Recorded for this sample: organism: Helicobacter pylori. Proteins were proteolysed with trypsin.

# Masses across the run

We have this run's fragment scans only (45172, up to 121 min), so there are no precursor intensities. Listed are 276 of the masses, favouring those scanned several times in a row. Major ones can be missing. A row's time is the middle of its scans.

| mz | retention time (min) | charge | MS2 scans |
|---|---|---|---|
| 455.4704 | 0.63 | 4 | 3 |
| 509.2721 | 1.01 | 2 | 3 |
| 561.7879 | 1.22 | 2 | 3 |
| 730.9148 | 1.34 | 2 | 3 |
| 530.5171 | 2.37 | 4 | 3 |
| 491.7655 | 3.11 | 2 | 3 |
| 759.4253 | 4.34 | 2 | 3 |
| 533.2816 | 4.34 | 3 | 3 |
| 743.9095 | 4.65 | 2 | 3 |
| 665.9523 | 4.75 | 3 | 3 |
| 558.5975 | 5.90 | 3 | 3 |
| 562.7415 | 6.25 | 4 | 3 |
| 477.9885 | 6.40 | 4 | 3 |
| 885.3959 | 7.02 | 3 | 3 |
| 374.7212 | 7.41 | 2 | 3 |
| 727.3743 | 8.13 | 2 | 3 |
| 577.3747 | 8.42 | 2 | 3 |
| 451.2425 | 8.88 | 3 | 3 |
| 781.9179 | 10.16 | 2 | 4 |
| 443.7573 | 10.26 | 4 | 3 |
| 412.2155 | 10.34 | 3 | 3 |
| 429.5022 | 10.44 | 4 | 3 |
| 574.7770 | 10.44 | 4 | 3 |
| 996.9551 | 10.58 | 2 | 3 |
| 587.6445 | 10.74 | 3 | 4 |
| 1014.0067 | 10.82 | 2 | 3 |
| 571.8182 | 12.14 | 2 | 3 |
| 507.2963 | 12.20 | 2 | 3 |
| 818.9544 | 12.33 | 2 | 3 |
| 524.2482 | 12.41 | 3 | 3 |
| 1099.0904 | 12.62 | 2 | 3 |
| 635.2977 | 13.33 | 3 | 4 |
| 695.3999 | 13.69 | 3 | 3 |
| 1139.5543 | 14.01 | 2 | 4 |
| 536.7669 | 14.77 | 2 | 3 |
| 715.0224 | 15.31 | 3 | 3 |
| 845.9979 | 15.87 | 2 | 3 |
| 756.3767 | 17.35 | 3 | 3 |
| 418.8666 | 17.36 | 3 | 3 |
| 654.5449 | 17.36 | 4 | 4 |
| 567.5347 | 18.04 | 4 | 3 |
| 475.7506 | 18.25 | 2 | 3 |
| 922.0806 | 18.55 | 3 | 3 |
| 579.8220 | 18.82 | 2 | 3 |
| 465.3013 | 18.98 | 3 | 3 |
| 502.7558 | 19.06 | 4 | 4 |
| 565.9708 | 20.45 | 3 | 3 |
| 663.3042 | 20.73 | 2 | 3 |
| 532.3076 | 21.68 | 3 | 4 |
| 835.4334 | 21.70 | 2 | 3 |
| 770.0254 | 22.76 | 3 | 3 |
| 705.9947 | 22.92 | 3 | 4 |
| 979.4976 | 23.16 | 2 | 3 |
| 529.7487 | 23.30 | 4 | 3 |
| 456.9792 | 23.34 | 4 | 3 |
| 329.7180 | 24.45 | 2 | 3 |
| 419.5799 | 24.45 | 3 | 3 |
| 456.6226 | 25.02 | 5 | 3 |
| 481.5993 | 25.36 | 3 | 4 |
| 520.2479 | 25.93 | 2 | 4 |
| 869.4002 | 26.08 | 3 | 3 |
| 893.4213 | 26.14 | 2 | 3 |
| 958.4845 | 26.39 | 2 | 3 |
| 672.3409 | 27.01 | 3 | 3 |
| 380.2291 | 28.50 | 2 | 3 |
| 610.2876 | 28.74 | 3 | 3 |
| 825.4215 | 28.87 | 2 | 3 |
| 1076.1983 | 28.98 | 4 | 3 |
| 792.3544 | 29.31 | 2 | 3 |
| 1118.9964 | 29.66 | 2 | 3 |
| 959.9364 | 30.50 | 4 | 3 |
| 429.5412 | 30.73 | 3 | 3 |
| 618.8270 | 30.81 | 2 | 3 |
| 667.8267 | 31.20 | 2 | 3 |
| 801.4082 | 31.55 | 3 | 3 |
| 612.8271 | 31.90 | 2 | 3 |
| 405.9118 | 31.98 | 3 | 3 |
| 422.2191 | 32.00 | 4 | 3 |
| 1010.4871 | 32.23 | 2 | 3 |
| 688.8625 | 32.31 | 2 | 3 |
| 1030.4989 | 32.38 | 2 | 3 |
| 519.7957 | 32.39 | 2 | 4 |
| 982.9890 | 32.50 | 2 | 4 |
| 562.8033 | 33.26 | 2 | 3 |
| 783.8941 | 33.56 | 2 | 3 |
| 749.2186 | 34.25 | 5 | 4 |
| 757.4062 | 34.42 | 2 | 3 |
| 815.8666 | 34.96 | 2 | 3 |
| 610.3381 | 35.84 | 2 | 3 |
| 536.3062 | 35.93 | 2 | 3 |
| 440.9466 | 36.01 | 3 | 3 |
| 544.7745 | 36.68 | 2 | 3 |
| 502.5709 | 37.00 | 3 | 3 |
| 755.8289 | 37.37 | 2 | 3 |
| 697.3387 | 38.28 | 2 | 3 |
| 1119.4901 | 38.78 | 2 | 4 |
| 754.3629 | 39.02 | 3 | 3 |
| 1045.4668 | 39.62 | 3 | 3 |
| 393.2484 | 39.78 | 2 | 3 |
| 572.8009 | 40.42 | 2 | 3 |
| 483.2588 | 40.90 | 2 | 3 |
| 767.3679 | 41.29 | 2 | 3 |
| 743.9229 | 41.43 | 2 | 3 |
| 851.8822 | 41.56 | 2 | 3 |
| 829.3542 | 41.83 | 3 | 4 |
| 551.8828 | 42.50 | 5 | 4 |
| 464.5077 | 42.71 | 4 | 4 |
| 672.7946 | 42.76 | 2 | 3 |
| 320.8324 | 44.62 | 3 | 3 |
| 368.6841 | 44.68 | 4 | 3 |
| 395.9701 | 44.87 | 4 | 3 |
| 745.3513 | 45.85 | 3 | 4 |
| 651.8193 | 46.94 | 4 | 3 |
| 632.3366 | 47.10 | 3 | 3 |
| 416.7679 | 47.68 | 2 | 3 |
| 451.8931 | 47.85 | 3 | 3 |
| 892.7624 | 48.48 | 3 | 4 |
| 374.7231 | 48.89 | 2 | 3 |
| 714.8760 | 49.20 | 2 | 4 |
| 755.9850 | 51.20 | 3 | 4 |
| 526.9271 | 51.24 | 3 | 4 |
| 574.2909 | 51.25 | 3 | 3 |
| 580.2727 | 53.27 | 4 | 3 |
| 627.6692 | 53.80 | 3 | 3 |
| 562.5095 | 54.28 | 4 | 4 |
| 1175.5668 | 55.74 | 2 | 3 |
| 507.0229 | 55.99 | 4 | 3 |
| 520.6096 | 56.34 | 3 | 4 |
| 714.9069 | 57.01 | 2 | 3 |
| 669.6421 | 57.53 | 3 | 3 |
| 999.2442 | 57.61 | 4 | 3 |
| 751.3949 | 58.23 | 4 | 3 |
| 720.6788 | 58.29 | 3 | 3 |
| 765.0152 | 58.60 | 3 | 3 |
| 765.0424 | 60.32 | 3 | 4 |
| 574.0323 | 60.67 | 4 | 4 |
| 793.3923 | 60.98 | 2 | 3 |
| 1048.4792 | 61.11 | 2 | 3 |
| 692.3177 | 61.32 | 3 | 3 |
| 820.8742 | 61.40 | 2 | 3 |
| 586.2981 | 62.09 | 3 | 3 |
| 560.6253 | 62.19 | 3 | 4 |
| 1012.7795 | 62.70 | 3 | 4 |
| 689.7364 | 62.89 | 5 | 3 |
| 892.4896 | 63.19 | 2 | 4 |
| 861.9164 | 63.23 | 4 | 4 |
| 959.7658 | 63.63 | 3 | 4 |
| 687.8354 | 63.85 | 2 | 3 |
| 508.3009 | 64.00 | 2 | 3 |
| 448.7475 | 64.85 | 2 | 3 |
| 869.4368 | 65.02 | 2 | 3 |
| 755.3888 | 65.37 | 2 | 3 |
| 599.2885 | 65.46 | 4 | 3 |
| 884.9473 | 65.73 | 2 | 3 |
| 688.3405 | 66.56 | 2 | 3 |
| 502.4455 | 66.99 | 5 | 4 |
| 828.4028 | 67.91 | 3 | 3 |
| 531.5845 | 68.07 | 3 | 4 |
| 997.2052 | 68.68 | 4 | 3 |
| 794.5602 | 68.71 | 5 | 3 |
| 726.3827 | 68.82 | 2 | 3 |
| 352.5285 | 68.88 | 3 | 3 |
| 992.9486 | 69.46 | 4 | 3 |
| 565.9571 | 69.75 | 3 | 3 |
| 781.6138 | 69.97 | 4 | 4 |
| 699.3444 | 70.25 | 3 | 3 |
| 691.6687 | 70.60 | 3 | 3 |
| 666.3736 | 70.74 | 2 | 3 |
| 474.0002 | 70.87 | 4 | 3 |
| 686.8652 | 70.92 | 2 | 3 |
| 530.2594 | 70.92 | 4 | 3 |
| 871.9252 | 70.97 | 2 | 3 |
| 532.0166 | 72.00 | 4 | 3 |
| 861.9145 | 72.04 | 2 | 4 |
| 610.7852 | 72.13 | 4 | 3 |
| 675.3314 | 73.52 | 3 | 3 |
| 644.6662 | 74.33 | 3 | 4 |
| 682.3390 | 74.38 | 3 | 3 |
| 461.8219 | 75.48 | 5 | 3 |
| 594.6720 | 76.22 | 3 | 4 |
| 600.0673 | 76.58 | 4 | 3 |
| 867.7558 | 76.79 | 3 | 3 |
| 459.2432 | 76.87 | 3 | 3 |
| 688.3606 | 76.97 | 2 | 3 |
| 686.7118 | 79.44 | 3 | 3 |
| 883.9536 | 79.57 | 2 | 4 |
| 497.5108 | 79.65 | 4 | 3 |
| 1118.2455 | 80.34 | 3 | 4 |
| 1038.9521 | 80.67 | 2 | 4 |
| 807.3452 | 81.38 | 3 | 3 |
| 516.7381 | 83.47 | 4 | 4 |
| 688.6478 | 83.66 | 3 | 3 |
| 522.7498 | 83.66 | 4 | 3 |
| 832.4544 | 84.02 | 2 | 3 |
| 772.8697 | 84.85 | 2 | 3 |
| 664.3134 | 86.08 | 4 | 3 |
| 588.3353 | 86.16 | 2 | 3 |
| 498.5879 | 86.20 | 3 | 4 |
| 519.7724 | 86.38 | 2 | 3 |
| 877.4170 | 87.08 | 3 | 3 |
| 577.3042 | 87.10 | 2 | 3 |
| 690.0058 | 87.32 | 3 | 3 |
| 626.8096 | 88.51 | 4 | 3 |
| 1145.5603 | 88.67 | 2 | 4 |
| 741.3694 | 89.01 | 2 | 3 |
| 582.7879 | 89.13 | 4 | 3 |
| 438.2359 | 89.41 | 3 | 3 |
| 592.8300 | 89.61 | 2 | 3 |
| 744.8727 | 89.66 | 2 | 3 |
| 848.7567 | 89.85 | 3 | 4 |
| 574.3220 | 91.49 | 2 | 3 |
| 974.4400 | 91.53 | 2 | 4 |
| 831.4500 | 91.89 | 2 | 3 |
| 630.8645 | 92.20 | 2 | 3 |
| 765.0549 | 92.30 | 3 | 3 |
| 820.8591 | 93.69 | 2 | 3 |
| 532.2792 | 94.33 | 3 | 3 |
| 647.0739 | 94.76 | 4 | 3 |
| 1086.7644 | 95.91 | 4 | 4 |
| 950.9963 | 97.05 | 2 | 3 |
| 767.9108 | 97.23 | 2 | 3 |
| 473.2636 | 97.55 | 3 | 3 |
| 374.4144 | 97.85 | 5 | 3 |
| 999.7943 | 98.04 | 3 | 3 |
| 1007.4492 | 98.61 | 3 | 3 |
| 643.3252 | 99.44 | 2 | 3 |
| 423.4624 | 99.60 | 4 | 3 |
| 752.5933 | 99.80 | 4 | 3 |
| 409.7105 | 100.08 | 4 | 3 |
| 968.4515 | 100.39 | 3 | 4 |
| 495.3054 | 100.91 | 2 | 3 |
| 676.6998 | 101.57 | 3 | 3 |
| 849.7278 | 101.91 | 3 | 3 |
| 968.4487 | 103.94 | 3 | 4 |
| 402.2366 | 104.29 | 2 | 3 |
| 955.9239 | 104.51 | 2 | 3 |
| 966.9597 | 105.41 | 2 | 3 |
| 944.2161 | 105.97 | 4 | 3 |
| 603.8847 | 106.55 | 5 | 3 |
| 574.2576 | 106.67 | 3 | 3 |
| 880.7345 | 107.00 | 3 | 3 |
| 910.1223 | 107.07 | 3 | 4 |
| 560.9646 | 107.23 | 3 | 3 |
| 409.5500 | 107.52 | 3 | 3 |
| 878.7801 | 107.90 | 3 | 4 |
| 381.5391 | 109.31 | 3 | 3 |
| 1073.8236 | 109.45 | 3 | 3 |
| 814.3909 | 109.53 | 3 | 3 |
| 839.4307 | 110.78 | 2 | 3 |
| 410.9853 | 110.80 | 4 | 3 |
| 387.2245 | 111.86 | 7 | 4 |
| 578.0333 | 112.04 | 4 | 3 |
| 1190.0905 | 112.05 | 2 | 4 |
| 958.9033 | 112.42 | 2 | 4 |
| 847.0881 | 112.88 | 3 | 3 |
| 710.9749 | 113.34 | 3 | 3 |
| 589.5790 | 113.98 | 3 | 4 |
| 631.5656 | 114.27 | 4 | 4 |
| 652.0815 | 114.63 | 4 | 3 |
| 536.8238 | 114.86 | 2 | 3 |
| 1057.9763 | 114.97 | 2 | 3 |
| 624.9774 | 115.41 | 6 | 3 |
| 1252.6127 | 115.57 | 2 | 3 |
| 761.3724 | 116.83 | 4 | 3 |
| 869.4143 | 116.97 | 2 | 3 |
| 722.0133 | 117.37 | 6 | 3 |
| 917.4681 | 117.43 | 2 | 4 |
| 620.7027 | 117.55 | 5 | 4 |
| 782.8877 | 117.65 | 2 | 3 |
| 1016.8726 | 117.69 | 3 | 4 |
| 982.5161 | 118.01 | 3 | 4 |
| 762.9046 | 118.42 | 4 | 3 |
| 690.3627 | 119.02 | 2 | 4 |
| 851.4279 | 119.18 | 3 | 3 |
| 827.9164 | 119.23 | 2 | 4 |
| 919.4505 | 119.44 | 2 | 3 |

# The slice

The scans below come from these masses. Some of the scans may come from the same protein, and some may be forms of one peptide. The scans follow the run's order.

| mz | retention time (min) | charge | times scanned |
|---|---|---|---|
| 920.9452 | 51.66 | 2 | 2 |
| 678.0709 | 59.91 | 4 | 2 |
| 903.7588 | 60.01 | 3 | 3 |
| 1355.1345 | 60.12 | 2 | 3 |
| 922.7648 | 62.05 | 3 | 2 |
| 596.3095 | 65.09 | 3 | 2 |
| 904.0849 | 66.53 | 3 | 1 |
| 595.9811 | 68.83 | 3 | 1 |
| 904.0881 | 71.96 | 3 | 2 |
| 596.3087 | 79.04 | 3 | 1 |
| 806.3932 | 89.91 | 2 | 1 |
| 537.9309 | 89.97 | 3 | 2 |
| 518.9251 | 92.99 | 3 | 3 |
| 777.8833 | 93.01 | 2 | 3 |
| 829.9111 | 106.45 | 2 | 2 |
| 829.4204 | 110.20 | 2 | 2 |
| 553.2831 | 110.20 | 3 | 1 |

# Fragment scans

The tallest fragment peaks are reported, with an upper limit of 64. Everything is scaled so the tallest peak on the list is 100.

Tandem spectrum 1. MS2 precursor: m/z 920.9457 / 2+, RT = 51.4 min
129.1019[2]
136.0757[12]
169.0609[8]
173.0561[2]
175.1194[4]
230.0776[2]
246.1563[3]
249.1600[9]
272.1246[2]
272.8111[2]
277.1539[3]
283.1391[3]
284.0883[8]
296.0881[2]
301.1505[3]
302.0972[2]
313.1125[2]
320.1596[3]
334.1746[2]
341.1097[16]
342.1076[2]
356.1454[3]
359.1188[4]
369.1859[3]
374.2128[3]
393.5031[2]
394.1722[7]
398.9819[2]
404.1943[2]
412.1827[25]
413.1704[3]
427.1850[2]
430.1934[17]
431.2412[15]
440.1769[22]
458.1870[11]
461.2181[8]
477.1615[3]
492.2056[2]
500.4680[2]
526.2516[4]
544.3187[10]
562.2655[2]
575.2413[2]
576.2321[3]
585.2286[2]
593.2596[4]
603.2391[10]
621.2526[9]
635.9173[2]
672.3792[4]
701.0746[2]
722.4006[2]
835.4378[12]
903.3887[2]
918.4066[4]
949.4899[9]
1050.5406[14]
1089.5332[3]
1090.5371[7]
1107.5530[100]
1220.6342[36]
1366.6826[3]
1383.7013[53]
Best hit: EGDGVYIGTNYQLGQAR (very high)
Source protein: Hop family outer membrane protein HopE (hopE, A0A0L0Q522)
Peak identities:
175.12	y1+
246.16	y2+
374.21	y3+
431.24	y4+
544.32	y5+
672.38	y6+
835.44	y7+
949.49	y8+
1050.54	y9+
1107.55	y10+
1220.63	y11+
1383.70	y12+
302.10	b3+
359.12	b4+
458.19	b5+
621.25	b6+
1089.53	y10-H2O+
1090.54	y10-NH3+
1366.68	y12-NH3+
169.06	b2-H2O+
284.09	b3-H2O+
341.11	b4-H2O+
440.18	b5-H2O+
603.24	b6-H2O+
430.19	a5+
593.26	a6+
173.06	internal GD
230.08	internal GDG
249.16	internal YI-CO
272.12	internal DGV
277.15	internal YI
320.16	internal GVY
334.17	internal YIG
136.08	Imm-Y

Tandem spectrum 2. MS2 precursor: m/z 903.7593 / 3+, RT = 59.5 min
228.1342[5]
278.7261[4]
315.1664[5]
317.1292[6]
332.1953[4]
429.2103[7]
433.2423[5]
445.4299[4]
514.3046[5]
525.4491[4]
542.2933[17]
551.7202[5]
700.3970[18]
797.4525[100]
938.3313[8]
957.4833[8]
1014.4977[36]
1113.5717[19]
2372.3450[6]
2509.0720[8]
Best hit: LNSNIYNTGDC(+57.02)TGSVVGC(+57.02)PPGLTANK (high)
Source protein: Hop family outer membrane protein HopE (hopE, A0A0L0Q522)
Peak identities:
332.20	y3+
433.24	y4+
700.40	y7+
797.45	y8+
957.48	y9+
1014.50	y10+
1113.57	y11+
228.13	b2+
315.17	b3+
429.21	b4+
542.29	b5+
317.13	internal VGC(+57.02)

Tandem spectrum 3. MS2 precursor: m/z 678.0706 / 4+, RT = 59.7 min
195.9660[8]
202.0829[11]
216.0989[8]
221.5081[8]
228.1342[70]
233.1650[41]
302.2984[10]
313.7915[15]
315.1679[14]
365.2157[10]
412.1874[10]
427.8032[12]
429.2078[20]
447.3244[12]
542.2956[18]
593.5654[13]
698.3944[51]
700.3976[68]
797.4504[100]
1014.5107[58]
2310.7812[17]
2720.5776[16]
Same neutral mass as scan 2, at another charge and at about the same time. Recurring here: that scan's b2+, b3+, b4+, b5+, y7+, y8+ and y10+.
Best hit: LNSNIYNTGDC(+57.02)TGSVVGC(+57.02)PPGLTANK (high)
Source protein: Hop family outer membrane protein HopE (hopE, A0A0L0Q522)
Peak identities:
700.40	y7+
797.45	y8+
1014.51	y10+
228.13	b2+
315.17	b3+
429.21	b4+
542.30	b5+
412.19	b4-NH3+
202.08	internal NS
216.10	internal NT
365.22	internal PPGL

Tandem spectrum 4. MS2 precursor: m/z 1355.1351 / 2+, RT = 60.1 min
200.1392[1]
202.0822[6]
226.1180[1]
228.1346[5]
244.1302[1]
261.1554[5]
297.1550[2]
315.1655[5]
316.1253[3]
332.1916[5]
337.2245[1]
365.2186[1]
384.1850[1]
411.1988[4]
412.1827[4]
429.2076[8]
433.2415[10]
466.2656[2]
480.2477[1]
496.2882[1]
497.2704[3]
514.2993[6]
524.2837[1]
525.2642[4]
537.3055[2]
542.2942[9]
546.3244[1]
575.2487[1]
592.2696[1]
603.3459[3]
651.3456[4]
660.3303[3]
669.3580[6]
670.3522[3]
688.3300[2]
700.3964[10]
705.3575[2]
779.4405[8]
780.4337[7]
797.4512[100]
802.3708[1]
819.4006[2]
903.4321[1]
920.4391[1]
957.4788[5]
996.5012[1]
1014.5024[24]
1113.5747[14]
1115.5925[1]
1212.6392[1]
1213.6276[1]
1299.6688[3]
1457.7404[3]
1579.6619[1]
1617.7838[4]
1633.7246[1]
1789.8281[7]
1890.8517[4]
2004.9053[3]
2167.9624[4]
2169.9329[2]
The same neutral mass as scan 2, at another charge. The peaks in common include that scan's b5+, y3+, y4+, y7+, y8+, y9+, y10+ and y11+.
Best hit: LNSNIYNTGDC(+57.02)TGSVVGC(+57.02)PPGLTANK (very high)
Source protein: Hop family outer membrane protein HopE (hopE, A0A0L0Q522)
Peak identities:
261.16	y2+
332.19	y3+
433.24	y4+
546.32	y5+
603.35	y6+
700.40	y7+
797.45	y8+
957.48	y9+
1014.50	y10+
1113.57	y11+
1212.64	y12+
1299.67	y13+
1457.74	y15+
1617.78	y16+
1789.83	y18+
1890.85	y19+
2004.91	y20+
2167.96	y21+
228.13	b2+
315.17	b3+
429.21	b4+
542.29	b5+
705.36	b6+
819.40	b7+
920.44	b8+
244.13	y2-NH3+
779.44	y8-H2O+
780.43	y8-NH3+
996.50	y10-H2O+
297.16	b3-H2O+
411.20	b4-H2O+
412.18	b4-NH3+
524.28	b5-H2O+
525.26	b5-NH3+
688.33	b6-NH3+
802.37	b7-NH3+
903.43	b8-NH3+
1579.66	b15-NH3+
200.14	a2+
514.30	a5+
202.08	internal NS
316.13	internal NSN
365.22	internal PPGL
466.27	internal PPGLT
537.31	internal PPGLTA

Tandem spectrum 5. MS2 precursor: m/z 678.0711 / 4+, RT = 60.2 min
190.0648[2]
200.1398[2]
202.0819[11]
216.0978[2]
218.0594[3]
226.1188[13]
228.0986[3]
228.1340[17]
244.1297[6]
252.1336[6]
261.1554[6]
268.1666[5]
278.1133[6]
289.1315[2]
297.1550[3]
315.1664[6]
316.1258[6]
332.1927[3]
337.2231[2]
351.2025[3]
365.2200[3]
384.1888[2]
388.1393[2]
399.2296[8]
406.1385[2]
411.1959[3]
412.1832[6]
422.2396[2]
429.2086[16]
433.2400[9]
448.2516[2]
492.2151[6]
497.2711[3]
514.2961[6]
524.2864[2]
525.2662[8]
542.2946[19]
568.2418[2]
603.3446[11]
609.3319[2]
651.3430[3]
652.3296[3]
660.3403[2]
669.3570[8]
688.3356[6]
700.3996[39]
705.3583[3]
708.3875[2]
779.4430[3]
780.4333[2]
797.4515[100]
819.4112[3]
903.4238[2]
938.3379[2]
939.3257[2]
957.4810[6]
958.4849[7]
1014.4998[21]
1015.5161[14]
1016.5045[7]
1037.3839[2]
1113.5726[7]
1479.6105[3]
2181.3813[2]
Same neutral mass as scan 4, at another charge and at about the same time. Recurring here: scan 4's y3+, y4+, y6+, y7+, y8+, y9+, y10+ and y11+.
Best hit: LNSNIYNTGDC(+57.02)TGSVVGC(+57.02)PPGLTANK (very high)
Source protein: Hop family outer membrane protein HopE (hopE, A0A0L0Q522)
Peak identities:
261.16	y2+
332.19	y3+
433.24	y4+
603.34	y6+
700.40	y7+
797.45	y8+
399.23	y8++
957.48	y9+
1014.50	y10+
1113.57	y11+
228.13	b2+
315.17	b3+
429.21	b4+
542.29	b5+
705.36	b6+
244.13	y2-NH3+
779.44	y8-H2O+
297.16	b3-H2O+
411.20	b4-H2O+
412.18	b4-NH3+
524.29	b5-H2O+
525.27	b5-NH3+
688.34	b6-NH3+
903.42	b8-NH3+
1479.61	b14-H2O+
200.14	a2+
514.30	a5+
190.06	internal GC(+57.02)-CO
202.08	internal NS
216.10	internal NT
218.06	internal GC(+57.02)
252.13	internal PPG
268.17	internal PGL
278.11	internal YN
316.13	internal NSN
365.22	internal PPGL
406.14	internal C(+57.02)TGS
958.48	y9+ 13C

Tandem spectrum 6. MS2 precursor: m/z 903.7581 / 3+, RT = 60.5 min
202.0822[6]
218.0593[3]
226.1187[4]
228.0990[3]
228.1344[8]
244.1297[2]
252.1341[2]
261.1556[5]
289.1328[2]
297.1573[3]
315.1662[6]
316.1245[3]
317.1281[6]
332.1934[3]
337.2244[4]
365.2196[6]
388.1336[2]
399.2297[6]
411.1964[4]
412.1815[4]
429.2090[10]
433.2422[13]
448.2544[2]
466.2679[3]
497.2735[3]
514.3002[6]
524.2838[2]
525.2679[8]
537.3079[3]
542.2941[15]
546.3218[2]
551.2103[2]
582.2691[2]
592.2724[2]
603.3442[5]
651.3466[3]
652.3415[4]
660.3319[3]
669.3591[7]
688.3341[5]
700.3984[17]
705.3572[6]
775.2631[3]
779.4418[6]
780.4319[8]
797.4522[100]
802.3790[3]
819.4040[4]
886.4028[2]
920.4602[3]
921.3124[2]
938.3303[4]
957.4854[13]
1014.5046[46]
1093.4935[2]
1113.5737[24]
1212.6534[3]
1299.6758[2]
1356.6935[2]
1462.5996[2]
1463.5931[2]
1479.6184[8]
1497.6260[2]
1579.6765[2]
Same neutral mass as scan 3, at another charge. Shared peaks include that scan's b2+, b3+, b4+, b5+, y7+, y8+ and y10+.
Best hit: LNSNIYNTGDC(+57.02)TGSVVGC(+57.02)PPGLTANK (very high)
Source protein: Hop family outer membrane protein HopE (hopE, A0A0L0Q522)
Peak identities:
261.16	y2+
332.19	y3+
433.24	y4+
546.32	y5+
603.34	y6+
700.40	y7+
797.45	y8+
399.23	y8++
957.49	y9+
1014.50	y10+
1113.57	y11+
1299.68	y13+
1356.69	y14+
228.13	b2+
315.17	b3+
429.21	b4+
542.29	b5+
705.36	b6+
819.40	b7+
1497.63	b14+
244.13	y2-NH3+
779.44	y8-H2O+
780.43	y8-NH3+
886.40	y18-H2O++
297.16	b3-H2O+
411.20	b4-H2O+
412.18	b4-NH3+
524.28	b5-H2O+
525.27	b5-NH3+
688.33	b6-NH3+
802.38	b7-NH3+
1479.62	b14-H2O+
1579.68	b15-NH3+
514.30	a5+
202.08	internal NS
218.06	internal GC(+57.02)
252.13	internal PPG
316.12	internal NSN
317.13	internal VGC(+57.02)
365.22	internal PPGL
466.27	internal PPGLT

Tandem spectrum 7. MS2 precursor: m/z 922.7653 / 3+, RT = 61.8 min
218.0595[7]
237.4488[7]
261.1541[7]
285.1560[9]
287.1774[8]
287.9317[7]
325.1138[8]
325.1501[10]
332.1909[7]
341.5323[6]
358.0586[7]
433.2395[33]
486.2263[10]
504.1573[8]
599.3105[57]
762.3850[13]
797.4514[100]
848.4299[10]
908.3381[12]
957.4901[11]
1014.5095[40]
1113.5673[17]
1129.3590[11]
Best hit: (+57.02)-LNSNIYNTGDC(+57.02)TGSVVGC(+57.02)PPGLTANK (low)
Source protein: Hop family outer membrane protein HopE (hopE, A0A0L0Q522), if the peptide is right
Peak identities:
261.15	y2+
332.19	y3+
433.24	y4+
797.45	y8+
957.49	y9+
1014.51	y10+
1113.57	y11+
285.16	b2+
486.23	b4+
599.31	b5+
762.39	b6+
218.06	internal GC(+57.02)

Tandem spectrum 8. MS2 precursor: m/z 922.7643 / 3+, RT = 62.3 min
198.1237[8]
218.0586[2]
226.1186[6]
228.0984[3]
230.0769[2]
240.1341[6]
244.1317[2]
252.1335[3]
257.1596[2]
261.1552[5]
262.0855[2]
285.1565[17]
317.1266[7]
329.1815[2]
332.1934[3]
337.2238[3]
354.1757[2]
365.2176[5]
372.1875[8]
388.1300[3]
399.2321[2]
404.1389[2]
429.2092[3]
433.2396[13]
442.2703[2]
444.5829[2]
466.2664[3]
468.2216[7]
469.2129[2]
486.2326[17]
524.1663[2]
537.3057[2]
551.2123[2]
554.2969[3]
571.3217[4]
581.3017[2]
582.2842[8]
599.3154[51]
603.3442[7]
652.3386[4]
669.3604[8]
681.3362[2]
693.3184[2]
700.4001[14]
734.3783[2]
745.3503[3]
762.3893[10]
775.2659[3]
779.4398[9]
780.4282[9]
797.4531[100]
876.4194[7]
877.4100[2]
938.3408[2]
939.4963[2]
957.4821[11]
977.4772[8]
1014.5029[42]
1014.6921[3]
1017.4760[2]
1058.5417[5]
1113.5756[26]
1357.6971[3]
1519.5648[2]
Against scan 2, this peptide measures about 57.02 Da heavier. The peaks in common include that scan's y3+, y4+, y7+, y8+, y9+, y10+ and y11+. Moved by the same mass: scan 2's b2+ to 285.16, b3+ to 372.19, b4+ to 486.23, b5+ to 599.32.
Best hit: (+57.02)-LNSNIYNTGDC(+57.02)TGSVVGC(+57.02)PPGLTANK (moderate)
Source protein: Hop family outer membrane protein HopE (hopE, A0A0L0Q522), if the peptide is right
Peak identities:
261.16	y2+
332.19	y3+
433.24	y4+
603.34	y6+
700.40	y7+
797.45	y8+
399.23	y8++
957.48	y9+
1014.50	y10+
1113.58	y11+
285.16	b2+
372.19	b3+
486.23	b4+
599.32	b5+
762.39	b6+
876.42	b7+
977.48	b8+
244.13	y2-NH3+
779.44	y8-H2O+
780.43	y8-NH3+
354.18	b3-H2O+
468.22	b4-H2O+
469.21	b4-NH3+
581.30	b5-H2O+
582.28	b5-NH3+
745.35	b6-NH3+
1017.48	b9-NH3+
257.16	a2+
571.32	a5+
218.06	internal GC(+57.02)
252.13	internal PPG
262.09	internal C(+57.02)T
317.13	internal VGC(+57.02)
365.22	internal PPGL
429.21	internal NSNI
466.27	internal PPGLT
537.31	internal PPGLTA
554.30	internal PGLTAN

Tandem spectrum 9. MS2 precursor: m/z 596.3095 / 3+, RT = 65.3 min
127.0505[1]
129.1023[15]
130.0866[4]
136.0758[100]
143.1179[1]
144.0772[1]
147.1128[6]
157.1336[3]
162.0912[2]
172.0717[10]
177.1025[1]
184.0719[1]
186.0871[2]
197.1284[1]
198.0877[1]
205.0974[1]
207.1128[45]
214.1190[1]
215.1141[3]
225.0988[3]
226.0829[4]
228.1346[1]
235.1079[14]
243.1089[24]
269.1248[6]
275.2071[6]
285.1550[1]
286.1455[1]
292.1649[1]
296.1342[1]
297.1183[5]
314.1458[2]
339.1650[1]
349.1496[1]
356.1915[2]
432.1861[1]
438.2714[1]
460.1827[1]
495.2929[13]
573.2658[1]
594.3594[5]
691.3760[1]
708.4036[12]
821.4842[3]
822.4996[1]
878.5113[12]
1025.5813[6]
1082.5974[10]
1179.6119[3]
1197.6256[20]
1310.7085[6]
Best hit: YANGALN(+0.98)GFGLNVGYKK (very high)
Source protein: Hop family outer membrane protein HopE (hopE, A0A0L0Q522)
Peak identities:
147.11	y1+
275.21	y2+
438.27	y3+
495.29	y4+
594.36	y5+
708.40	y6+
821.48	y7+
878.51	y8+
1025.58	y9+
1082.60	y10+
1197.63	y11+
1310.71	y12+
691.38	y13++
235.11	b2+
349.15	b3+
129.10	y1-H2O+
130.09	y1-NH3+
460.18	b5-NH3+
573.27	b6-NH3+
207.11	a2+
144.08	internal NG-CO
172.07	internal NG
177.10	internal GF-CO
186.09	internal AN
205.10	internal GF
214.12	internal NV
228.13	internal LN
243.11	internal ANG
285.16	internal GLN
292.16	internal YK
314.15	internal ANGA
356.19	internal NGAL
136.08	Imm-Y

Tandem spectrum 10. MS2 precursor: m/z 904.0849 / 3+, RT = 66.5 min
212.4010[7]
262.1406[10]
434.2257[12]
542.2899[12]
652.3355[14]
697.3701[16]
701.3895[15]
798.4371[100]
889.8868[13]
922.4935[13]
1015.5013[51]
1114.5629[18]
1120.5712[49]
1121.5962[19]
Against scan 2, this peptide measures about 0.98 Da heavier. Shared peaks include scan 2's b5+. Shifted by that mass: that scan's y4+ to 434.23, y7+ to 701.39, y8+ to 798.44, y11+ to 1114.56.
Best hit: LNSNIYNTGDC(+57.02)TGSVVGC(+57.02)PPGLTAN(+0.98)K (high)
Source protein: Hop family outer membrane protein HopE (hopE, A0A0L0Q522)
Peak identities:
262.14	y2+
434.23	y4+
701.39	y7+
798.44	y8+
1015.50	y10+
1114.56	y11+
542.29	b5+

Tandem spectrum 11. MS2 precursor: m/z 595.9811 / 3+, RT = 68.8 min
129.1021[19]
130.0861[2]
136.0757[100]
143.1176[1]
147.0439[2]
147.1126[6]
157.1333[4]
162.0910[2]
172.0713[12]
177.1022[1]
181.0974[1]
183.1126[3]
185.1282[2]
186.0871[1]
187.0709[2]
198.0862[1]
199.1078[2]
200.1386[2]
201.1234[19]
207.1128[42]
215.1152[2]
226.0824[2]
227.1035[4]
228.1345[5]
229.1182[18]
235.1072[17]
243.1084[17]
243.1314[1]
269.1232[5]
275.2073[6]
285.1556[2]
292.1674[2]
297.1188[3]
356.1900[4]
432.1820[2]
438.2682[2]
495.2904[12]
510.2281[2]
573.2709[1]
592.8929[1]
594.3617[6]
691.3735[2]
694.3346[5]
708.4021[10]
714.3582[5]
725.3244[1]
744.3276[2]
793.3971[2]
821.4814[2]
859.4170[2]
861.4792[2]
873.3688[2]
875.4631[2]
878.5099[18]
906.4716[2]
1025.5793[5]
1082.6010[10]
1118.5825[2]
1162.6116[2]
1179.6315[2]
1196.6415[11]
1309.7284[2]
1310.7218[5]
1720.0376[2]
Against scan 9, this peptide measures about 0.99 Da lighter. The peaks in common include scan 9's y3+, y4+, y5+, y6+, y7+, y8+, y9+ and y10+. Moved by the same mass: scan 9's y11+ to 1196.64, y12+ to 1309.73.
Best hit: YANGALNGFGLNVGYKK (very high)
Source protein: Hop family outer membrane protein HopE (hopE, A0A0L0Q522)
Peak identities:
147.11	y1+
275.21	y2+
438.27	y3+
495.29	y4+
594.36	y5+
708.40	y6+
821.48	y7+
878.51	y8+
1025.58	y9+
1082.60	y10+
1196.64	y11+
1309.73	y12+
235.11	b2+
129.10	y1-H2O+
130.09	y1-NH3+
691.37	y6-NH3+
861.48	y8-NH3+
1179.63	y11-NH3+
573.27	b6-NH3+
744.33	b8-NH3+
207.11	a2+
157.13	internal AL-CO
172.07	internal NG
185.13	internal AL
186.09	internal AN
200.14	internal LN-CO
228.13	internal LN
243.11	internal ANG
285.16	internal LNG
292.17	internal YK
356.19	internal NGAL
136.08	Imm-Y

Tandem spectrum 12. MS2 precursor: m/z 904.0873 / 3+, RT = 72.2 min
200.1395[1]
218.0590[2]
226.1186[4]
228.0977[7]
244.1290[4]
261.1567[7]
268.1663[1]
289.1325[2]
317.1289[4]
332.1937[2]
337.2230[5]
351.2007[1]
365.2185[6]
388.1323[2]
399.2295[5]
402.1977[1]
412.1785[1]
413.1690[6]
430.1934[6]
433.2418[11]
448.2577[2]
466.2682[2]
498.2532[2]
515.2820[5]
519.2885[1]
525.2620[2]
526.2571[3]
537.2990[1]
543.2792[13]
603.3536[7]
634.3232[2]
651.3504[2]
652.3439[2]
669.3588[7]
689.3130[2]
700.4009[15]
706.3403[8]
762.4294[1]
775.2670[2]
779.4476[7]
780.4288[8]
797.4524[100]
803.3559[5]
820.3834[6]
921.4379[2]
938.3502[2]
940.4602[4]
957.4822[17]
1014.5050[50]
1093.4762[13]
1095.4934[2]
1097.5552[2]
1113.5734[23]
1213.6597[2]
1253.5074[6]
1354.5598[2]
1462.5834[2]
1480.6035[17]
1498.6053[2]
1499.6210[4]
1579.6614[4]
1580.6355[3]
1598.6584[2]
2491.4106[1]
Relative to scan 2, this peptide measures about 0.98 Da heavier. Recurring here: scan 2's y3+, y4+, y7+, y8+, y9+, y10+ and y11+. Moved by the same mass: scan 2's b4+ to 430.19, b5+ to 543.28.
Best hit: LN(+0.98)SNIYNTGDC(+57.02)TGSVVGC(+57.02)PPGLTANK (moderate); LNSN(+0.98)IYNTGDC(+57.02)TGSVVGC(+57.02)PPGLTANK (very low)
The peaks do not settle the modification site.
Source protein: Hop family outer membrane protein HopE (hopE, A0A0L0Q522)
Peak identities for the first candidate:
261.16	y2+
332.19	y3+
433.24	y4+
603.35	y6+
700.40	y7+
797.45	y8+
399.23	y8++
957.48	y9+
1014.51	y10+
1113.57	y11+
430.19	b4+
543.28	b5+
706.34	b6+
820.38	b7+
921.44	b8+
1093.48	b10+
1253.51	b11+
1354.56	b12+
1498.61	b14+
244.13	y2-NH3+
779.45	y8-H2O+
780.43	y8-NH3+
940.46	y9-NH3+
412.18	b4-H2O+
413.17	b4-NH3+
525.26	b5-H2O+
526.26	b5-NH3+
689.31	b6-NH3+
803.36	b7-NH3+
1480.60	b14-H2O+
1579.66	b15-H2O+
402.20	a4+
515.28	a5+
218.06	internal GC(+57.02)
268.17	internal PGL
317.13	internal VGC(+57.02)
365.22	internal PPGL
466.27	internal PPGLT

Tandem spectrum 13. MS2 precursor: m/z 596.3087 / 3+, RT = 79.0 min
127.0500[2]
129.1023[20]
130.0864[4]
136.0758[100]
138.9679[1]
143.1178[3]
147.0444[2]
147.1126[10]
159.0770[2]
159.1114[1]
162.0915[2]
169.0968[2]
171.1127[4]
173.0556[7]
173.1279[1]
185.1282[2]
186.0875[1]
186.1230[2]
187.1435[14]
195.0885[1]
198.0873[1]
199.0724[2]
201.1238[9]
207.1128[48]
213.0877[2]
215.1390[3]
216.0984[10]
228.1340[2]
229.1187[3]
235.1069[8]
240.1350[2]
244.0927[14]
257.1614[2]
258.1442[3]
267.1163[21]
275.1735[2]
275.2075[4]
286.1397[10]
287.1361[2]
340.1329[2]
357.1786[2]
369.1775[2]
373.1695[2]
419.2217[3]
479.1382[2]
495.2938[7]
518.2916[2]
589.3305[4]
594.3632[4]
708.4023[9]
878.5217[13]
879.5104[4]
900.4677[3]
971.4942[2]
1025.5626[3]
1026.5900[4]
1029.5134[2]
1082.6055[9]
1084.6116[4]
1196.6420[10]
The same precursor as scan 9, but 14 min later. A modification may sit on another residue here, which would move the fragments between the two sites. Recurring here: that scan's y1+, y2+, y4+, y5+, y6+, y8+, y9+ and y10+.
Best hit: YAN(+0.98)GALNGFGLNVGYKK (high)
Source protein: Hop family outer membrane protein HopE (hopE, A0A0L0Q522)
Peak identities:
147.11	y1+
275.21	y2+
495.29	y4+
594.36	y5+
708.40	y6+
878.52	y8+
1025.56	y9+
1082.61	y10+
1196.64	y11+
235.11	b2+
129.10	y1-H2O+
130.09	y1-NH3+
207.11	a2+
143.12	internal GL-CO
171.11	internal GL
173.06	internal N(+0.98)G
185.13	internal AL
228.13	internal LN
244.09	internal AN(+0.98)G
357.18	internal N(+0.98)GAL
136.08	Imm-Y

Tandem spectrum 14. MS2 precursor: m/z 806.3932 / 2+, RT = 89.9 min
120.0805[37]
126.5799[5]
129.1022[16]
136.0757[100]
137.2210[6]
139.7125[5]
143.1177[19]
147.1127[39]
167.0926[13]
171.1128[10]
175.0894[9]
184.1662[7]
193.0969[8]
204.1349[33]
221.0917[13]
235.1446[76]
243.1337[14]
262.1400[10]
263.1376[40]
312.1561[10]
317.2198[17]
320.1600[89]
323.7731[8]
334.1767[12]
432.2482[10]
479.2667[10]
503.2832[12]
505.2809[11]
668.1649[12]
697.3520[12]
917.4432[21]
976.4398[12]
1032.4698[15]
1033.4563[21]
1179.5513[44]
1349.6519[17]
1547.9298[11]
Best hit: VYGLFDYGH(+57.02)ADLGK (moderate)
Source protein: Hop family outer membrane protein HopE (hopE, A0A0L0Q522), if the peptide is right
Peak identities:
147.11	y1+
204.13	y2+
317.22	y3+
432.25	y4+
503.28	y5+
697.35	y6+
917.44	y8+
1032.47	y9+
1179.55	y10+
1349.65	y12+
263.14	b2+
320.16	b3+
129.10	y1-H2O+
235.14	a2+
143.12	internal GL-CO
171.11	internal GL
193.10	internal YG-CO
221.09	internal YG
334.18	internal YGL
120.08	Imm-F
136.08	Imm-Y

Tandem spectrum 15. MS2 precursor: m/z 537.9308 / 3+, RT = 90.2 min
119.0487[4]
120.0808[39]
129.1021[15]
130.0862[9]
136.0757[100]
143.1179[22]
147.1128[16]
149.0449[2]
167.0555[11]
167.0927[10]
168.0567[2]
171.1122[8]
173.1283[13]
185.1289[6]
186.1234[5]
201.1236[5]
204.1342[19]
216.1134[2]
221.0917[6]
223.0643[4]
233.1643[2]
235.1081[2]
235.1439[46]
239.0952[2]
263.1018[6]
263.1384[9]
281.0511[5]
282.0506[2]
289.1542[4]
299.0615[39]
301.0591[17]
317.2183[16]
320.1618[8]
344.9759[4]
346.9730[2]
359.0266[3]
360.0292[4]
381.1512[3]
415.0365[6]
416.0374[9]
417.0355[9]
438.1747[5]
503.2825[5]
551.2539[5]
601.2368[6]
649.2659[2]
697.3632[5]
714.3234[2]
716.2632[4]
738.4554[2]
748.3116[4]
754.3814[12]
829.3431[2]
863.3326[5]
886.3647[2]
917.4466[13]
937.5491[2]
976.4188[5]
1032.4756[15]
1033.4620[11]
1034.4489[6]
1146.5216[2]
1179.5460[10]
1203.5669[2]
Best hit: VYGLFDYGH(+57.02)ADLGK (high)
Source protein: Hop family outer membrane protein HopE (hopE, A0A0L0Q522)
Peak identities:
147.11	y1+
204.13	y2+
317.22	y3+
503.28	y5+
697.36	y6+
754.38	y7+
917.45	y8+
1032.48	y9+
1179.55	y10+
263.14	b2+
320.16	b3+
129.10	y1-H2O+
130.09	y1-NH3+
186.12	y2-H2O+
235.14	a2+
143.12	internal GL-CO
171.11	internal GL
221.09	internal YG
235.11	internal FD-CO
263.10	internal FD
381.15	internal H(+57.02)AD
438.17	internal GH(+57.02)AD
120.08	Imm-F
136.08	Imm-Y

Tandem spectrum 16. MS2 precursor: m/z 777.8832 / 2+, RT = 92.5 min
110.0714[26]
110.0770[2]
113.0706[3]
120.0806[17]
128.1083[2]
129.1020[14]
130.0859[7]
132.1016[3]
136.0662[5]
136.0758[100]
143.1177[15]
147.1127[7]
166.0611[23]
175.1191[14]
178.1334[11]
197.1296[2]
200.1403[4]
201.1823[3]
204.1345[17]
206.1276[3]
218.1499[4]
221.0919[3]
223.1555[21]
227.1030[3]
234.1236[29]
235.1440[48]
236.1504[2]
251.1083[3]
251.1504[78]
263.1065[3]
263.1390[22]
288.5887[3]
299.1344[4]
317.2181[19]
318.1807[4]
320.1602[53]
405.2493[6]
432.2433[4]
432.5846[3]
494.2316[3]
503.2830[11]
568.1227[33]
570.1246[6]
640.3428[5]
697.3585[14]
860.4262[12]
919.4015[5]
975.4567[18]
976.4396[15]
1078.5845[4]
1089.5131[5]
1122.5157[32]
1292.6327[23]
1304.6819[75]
Relative to scan 15, the neutral mass is about 57.02 Da lighter. Shared peaks include that scan's b2+, b3+, y1+, y2+, y3+ and y5+. Shifted by that mass: scan 15's y6+ to 640.34, y7+ to 697.36, y8+ to 860.43, y9+ to 975.46, y10+ to 1122.52.
Best hit: VYGLFDYGHADLGK (very high)
Source protein: Hop family outer membrane protein HopE (hopE, A0A0L0Q522)
Peak identities:
147.11	y1+
204.13	y2+
317.22	y3+
432.24	y4+
503.28	y5+
640.34	y6+
697.36	y7+
860.43	y8+
975.46	y9+
1122.52	y10+
1292.63	y12+
263.14	b2+
320.16	b3+
129.10	y1-H2O+
130.09	y1-NH3+
235.14	a2+
221.09	internal YG
318.18	internal GLF
110.07	Imm-H
120.08	Imm-F
136.08	Imm-Y

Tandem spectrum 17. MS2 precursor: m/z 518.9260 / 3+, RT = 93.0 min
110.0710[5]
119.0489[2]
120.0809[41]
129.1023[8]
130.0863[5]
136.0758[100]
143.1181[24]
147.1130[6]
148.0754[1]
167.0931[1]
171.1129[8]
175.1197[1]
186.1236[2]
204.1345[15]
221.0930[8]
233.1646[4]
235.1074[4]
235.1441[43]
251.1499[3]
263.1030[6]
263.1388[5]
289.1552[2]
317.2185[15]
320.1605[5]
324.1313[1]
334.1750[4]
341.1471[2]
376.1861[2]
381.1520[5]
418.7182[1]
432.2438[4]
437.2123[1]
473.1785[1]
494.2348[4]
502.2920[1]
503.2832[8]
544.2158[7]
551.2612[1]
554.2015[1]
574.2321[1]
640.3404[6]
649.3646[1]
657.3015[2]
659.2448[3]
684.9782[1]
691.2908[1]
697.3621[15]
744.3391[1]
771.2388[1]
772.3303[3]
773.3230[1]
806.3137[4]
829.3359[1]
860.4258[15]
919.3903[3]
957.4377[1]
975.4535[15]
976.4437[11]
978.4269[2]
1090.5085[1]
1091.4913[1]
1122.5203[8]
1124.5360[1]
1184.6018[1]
The same neutral mass as scan 16, at another charge and at about the same time. The peaks in common include scan 16's y3+, y4+, y5+, y6+, y7+, y8+, y9+ and y10+.
Best hit: VYGLFDYGHADLGK (very high)
Source protein: Hop family outer membrane protein HopE (hopE, A0A0L0Q522)
Peak identities:
147.11	y1+
204.13	y2+
317.22	y3+
432.24	y4+
503.28	y5+
640.34	y6+
697.36	y7+
860.43	y8+
975.45	y9+
1122.52	y10+
263.14	b2+
320.16	b3+
129.10	y1-H2O+
130.09	y1-NH3+
186.12	y2-H2O+
957.44	y9-H2O+
235.14	a2+
143.12	internal GL-CO
171.11	internal GL
221.09	internal YG
235.11	internal FD-CO
263.10	internal FD
324.13	internal HAD
334.18	internal YGL
376.19	internal LFD
381.15	internal GHAD
437.21	internal HADL
473.18	internal DYGH
110.07	Imm-H
120.08	Imm-F
136.08	Imm-Y

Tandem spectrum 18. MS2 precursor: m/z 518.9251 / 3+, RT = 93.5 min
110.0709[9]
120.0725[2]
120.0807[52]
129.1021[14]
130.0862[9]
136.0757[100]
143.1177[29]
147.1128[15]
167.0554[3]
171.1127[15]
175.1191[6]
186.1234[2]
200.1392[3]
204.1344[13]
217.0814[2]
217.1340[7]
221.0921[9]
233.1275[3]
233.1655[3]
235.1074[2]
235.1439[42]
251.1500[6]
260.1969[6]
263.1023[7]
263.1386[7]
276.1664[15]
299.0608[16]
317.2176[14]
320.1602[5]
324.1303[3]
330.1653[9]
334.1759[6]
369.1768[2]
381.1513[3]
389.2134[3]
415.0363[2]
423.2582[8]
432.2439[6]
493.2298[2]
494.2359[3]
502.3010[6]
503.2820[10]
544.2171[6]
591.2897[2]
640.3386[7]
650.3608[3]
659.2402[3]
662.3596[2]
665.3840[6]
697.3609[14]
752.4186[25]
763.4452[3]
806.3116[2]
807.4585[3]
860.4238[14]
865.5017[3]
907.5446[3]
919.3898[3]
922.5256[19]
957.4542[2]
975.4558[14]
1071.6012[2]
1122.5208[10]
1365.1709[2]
The same neutral mass as scan 16, at another charge. Shared peaks include that scan's y3+, y4+, y5+, y6+, y7+, y8+, y9+ and y10+.
Best hit: VYGLFDYGHADLGK (very high)
Source protein: Hop family outer membrane protein HopE (hopE, A0A0L0Q522)
Peak identities:
147.11	y1+
204.13	y2+
317.22	y3+
432.24	y4+
503.28	y5+
640.34	y6+
697.36	y7+
860.42	y8+
975.46	y9+
1122.52	y10+
263.14	b2+
320.16	b3+
129.10	y1-H2O+
130.09	y1-NH3+
186.12	y2-H2O+
235.14	a2+
143.12	internal GL-CO
171.11	internal GL
221.09	internal YG
235.11	internal FD-CO
263.10	internal FD
324.13	internal HAD
334.18	internal YGL
381.15	internal GHAD
110.07	Imm-H
120.08	Imm-F
136.08	Imm-Y

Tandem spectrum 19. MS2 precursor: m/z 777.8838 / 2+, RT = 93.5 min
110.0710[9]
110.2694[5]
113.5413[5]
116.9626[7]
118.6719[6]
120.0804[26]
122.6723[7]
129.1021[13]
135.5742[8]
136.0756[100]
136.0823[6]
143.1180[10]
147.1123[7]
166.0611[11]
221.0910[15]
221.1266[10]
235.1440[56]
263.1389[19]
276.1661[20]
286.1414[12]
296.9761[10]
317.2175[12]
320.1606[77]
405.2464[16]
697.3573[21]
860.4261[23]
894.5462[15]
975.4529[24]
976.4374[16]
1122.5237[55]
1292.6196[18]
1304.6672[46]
The same neutral mass as scan 18, in a different charge state and at about the same time. Shared peaks include that scan's b2+, b3+, y1+, y3+, y7+, y8+, y9+ and y10+.
Best hit: VYGLFDYGHADLGK (very high)
Source protein: Hop family outer membrane protein HopE (hopE, A0A0L0Q522)
Peak identities:
147.11	y1+
317.22	y3+
697.36	y7+
860.43	y8+
975.45	y9+
1122.52	y10+
1292.62	y12+
263.14	b2+
320.16	b3+
129.10	y1-H2O+
235.14	a2+
221.09	internal YG
286.14	internal DLG
110.07	Imm-H
120.08	Imm-F
136.08	Imm-Y

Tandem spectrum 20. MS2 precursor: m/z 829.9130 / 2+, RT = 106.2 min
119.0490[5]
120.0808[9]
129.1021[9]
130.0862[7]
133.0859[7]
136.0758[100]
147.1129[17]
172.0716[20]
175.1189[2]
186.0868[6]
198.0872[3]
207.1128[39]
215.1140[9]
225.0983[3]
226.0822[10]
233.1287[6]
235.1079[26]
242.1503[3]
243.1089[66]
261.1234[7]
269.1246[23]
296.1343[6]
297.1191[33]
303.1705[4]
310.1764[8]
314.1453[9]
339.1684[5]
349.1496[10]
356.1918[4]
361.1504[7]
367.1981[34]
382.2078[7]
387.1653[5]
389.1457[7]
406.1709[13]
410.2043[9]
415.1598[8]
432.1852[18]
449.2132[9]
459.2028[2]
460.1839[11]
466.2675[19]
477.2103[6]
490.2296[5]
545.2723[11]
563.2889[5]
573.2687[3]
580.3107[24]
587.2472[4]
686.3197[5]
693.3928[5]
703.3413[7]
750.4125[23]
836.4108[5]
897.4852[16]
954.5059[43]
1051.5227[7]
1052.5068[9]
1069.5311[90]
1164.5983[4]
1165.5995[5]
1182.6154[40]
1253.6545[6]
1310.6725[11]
Relative to scan 13, this peptide measures about 128.09 Da lighter. Recurring here: scan 13's b2+ and y1+. Shifted by that mass: that scan's y4+ to 367.20 (y3+ here), y5+ to 466.27 (y4+ here), y6+ to 580.31 (y5+ here), y8+ to 750.41 (y7+ here), y9+ to 897.49 (y8+ here).
Best hit: YANGALN(+0.98)GFGLNVGYK (very high)
Source protein: Hop family outer membrane protein HopE (hopE, A0A0L0Q522)
Peak identities:
147.11	y1+
310.18	y2+
367.20	y3+
466.27	y4+
580.31	y5+
693.39	y6+
750.41	y7+
897.49	y8+
954.51	y9+
1069.53	y10+
1182.62	y11+
1253.65	y12+
1310.67	y13+
235.11	b2+
349.15	b3+
406.17	b4+
477.21	b5+
129.10	y1-H2O+
130.09	y1-NH3+
1052.51	y10-NH3+
1165.60	y11-NH3+
389.15	b4-NH3+
459.20	b5-H2O+
460.18	b5-NH3+
573.27	b6-NH3+
207.11	a2+
449.21	a5+
172.07	internal NG
186.09	internal AN
242.15	internal GAL
243.11	internal ANG
314.15	internal ANGA
356.19	internal NGAL
120.08	Imm-F
136.08	Imm-Y

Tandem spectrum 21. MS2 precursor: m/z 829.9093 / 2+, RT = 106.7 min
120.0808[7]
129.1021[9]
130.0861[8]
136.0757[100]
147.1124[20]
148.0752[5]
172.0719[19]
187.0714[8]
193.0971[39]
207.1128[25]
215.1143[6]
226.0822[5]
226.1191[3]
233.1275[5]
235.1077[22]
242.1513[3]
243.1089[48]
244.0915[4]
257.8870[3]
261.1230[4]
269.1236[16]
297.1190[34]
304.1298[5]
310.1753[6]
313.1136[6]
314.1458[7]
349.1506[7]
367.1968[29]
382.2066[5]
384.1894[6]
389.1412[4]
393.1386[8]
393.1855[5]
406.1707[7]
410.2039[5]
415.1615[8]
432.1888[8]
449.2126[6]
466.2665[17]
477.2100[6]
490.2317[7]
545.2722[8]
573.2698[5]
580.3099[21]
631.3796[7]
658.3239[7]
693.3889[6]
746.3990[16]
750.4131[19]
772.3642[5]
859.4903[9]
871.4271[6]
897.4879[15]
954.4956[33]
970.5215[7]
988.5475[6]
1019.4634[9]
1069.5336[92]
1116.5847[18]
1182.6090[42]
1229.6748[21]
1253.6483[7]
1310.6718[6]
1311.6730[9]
The same precursor as scan 20. Recurring here: scan 20's y6+, y7+, y8+, y9+, y10+, y11+, y12+ and y13+.
Best hit: YANGALN(+0.98)GFGLNVGYK (very high)
Source protein: Hop family outer membrane protein HopE (hopE, A0A0L0Q522)
Peak identities:
147.11	y1+
310.18	y2+
367.20	y3+
466.27	y4+
580.31	y5+
693.39	y6+
750.41	y7+
897.49	y8+
954.50	y9+
1069.53	y10+
1182.61	y11+
1253.65	y12+
1310.67	y13+
235.11	b2+
349.15	b3+
406.17	b4+
477.21	b5+
129.10	y1-H2O+
130.09	y1-NH3+
389.14	b4-NH3+
573.27	b6-NH3+
207.11	a2+
449.21	a5+
172.07	internal NG
242.15	internal GAL
243.11	internal ANG
314.15	internal ANGA
120.08	Imm-F
136.08	Imm-Y
1311.67	y13+ 13C

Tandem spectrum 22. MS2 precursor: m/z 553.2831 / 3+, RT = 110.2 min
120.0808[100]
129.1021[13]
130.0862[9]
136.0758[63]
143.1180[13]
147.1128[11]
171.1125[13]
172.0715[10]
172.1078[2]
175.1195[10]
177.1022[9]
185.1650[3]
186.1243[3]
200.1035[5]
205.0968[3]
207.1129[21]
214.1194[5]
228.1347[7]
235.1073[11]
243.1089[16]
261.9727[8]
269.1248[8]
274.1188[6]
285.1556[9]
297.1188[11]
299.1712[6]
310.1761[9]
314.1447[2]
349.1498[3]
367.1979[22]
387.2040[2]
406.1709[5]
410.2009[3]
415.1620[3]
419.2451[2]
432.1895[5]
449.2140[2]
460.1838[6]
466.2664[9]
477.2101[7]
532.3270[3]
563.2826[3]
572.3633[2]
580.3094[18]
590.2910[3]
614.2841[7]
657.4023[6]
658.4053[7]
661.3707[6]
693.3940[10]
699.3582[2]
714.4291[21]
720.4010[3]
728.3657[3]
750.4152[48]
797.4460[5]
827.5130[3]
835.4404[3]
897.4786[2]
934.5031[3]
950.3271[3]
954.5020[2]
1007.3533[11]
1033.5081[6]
Against scan 21, this peptide measures about 0.98 Da lighter. The peaks in common include scan 21's y2+, y3+, y4+, y5+, y6+, y7+, y8+ and y9+.
Best hit: YANGALNGFGLNVGYK (very high)
Source protein: Hop family outer membrane protein HopE (hopE, A0A0L0Q522)
Peak identities:
147.11	y1+
310.18	y2+
367.20	y3+
466.27	y4+
580.31	y5+
693.39	y6+
750.42	y7+
897.48	y8+
954.50	y9+
235.11	b2+
349.15	b3+
406.17	b4+
477.21	b5+
590.29	b6+
129.10	y1-H2O+
130.09	y1-NH3+
563.28	y5-NH3+
460.18	b5-NH3+
207.11	a2+
449.21	a5+
143.12	internal GL-CO
171.11	internal GL
172.07	internal NG
177.10	internal GF-CO
186.12	internal NV-CO
205.10	internal GF
214.12	internal NV
228.13	internal LN
243.11	internal ANG
285.16	internal LNG
299.17	internal ALN
314.14	internal ANGA
120.08	Imm-F
136.08	Imm-Y

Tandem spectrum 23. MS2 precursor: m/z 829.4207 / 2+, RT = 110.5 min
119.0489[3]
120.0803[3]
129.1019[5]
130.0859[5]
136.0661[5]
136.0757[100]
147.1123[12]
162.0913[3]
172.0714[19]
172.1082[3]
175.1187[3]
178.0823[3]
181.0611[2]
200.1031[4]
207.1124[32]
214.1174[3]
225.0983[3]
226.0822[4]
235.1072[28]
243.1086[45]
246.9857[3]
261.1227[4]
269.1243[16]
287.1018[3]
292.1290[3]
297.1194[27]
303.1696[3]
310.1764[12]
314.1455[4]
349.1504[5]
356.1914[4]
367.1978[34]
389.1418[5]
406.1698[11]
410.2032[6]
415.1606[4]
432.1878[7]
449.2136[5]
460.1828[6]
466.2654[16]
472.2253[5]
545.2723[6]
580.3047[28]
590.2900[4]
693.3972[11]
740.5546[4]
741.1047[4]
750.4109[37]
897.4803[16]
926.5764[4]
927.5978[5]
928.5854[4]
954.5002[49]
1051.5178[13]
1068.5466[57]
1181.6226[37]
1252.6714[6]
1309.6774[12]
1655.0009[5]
Same neutral mass as scan 22, in a different charge state and at about the same time. The peaks in common include that scan's y2+, y3+, y4+, y5+, y6+, y7+, y8+ and y9+.
Best hit: YANGALNGFGLNVGYK (very high)
Source protein: Hop family outer membrane protein HopE (hopE, A0A0L0Q522)
Peak identities:
147.11	y1+
310.18	y2+
367.20	y3+
466.27	y4+
580.30	y5+
693.40	y6+
750.41	y7+
897.48	y8+
954.50	y9+
1068.55	y10+
1181.62	y11+
1252.67	y12+
1309.68	y13+
235.11	b2+
349.15	b3+
406.17	b4+
590.29	b6+
129.10	y1-H2O+
130.09	y1-NH3+
1051.52	y10-NH3+
389.14	b4-NH3+
460.18	b5-NH3+
207.11	a2+
172.07	internal NG
214.12	internal NV
243.11	internal ANG
314.15	internal ANGA
356.19	internal NGAL
120.08	Imm-F
136.08	Imm-Y

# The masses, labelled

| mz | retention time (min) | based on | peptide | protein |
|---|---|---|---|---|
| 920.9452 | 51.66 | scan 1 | EGDGVYIGTNYQLGQAR | hopE |
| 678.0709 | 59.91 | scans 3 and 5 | LNSNIYNTGDC(+57.02)TGSVVGC(+57.02)PPGLTANK | hopE |
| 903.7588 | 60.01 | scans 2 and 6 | LNSNIYNTGDC(+57.02)TGSVVGC(+57.02)PPGLTANK | hopE |
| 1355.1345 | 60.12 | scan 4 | LNSNIYNTGDC(+57.02)TGSVVGC(+57.02)PPGLTANK | hopE |
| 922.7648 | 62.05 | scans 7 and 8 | (+57.02)-LNSNIYNTGDC(+57.02)TGSVVGC(+57.02)PPGLTANK (uncertain) | hopE, if the peptide is right |
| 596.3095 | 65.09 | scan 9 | YANGALN(+0.98)GFGLNVGYKK | hopE |
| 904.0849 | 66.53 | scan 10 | LNSNIYNTGDC(+57.02)TGSVVGC(+57.02)PPGLTAN(+0.98)K | hopE |
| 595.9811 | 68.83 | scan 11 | YANGALNGFGLNVGYKK | hopE |
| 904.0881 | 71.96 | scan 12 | LN(+0.98)SNIYNTGDC(+57.02)TGSVVGC(+57.02)PPGLTANK (site uncertain) | hopE |
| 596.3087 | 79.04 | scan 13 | YAN(+0.98)GALNGFGLNVGYKK | hopE |
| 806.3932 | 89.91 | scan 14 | VYGLFDYGH(+57.02)ADLGK (uncertain) | hopE, if the peptide is right |
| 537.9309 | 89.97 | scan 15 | VYGLFDYGH(+57.02)ADLGK | hopE |
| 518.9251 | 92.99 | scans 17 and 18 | VYGLFDYGHADLGK | hopE |
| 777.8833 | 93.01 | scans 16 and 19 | VYGLFDYGHADLGK | hopE |
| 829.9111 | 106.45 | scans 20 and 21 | YANGALN(+0.98)GFGLNVGYK | hopE |
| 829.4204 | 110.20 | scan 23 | YANGALNGFGLNVGYK | hopE |
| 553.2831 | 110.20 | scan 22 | YANGALNGFGLNVGYK | hopE |

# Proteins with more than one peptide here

- Scans 1, 2, 3, 4, 5, 6, 9, 10, 11, 12, 13, 15, 16, 17, 18, 19, 20, 21, 22 and 23: 5 peptides of Hop family outer membrane protein HopE (hopE, A0A0L0Q522). These scans cover residues 24-66, 80-96 and 114-127 of its 273 residues. Scans 7, 8 and 14 may belong here too.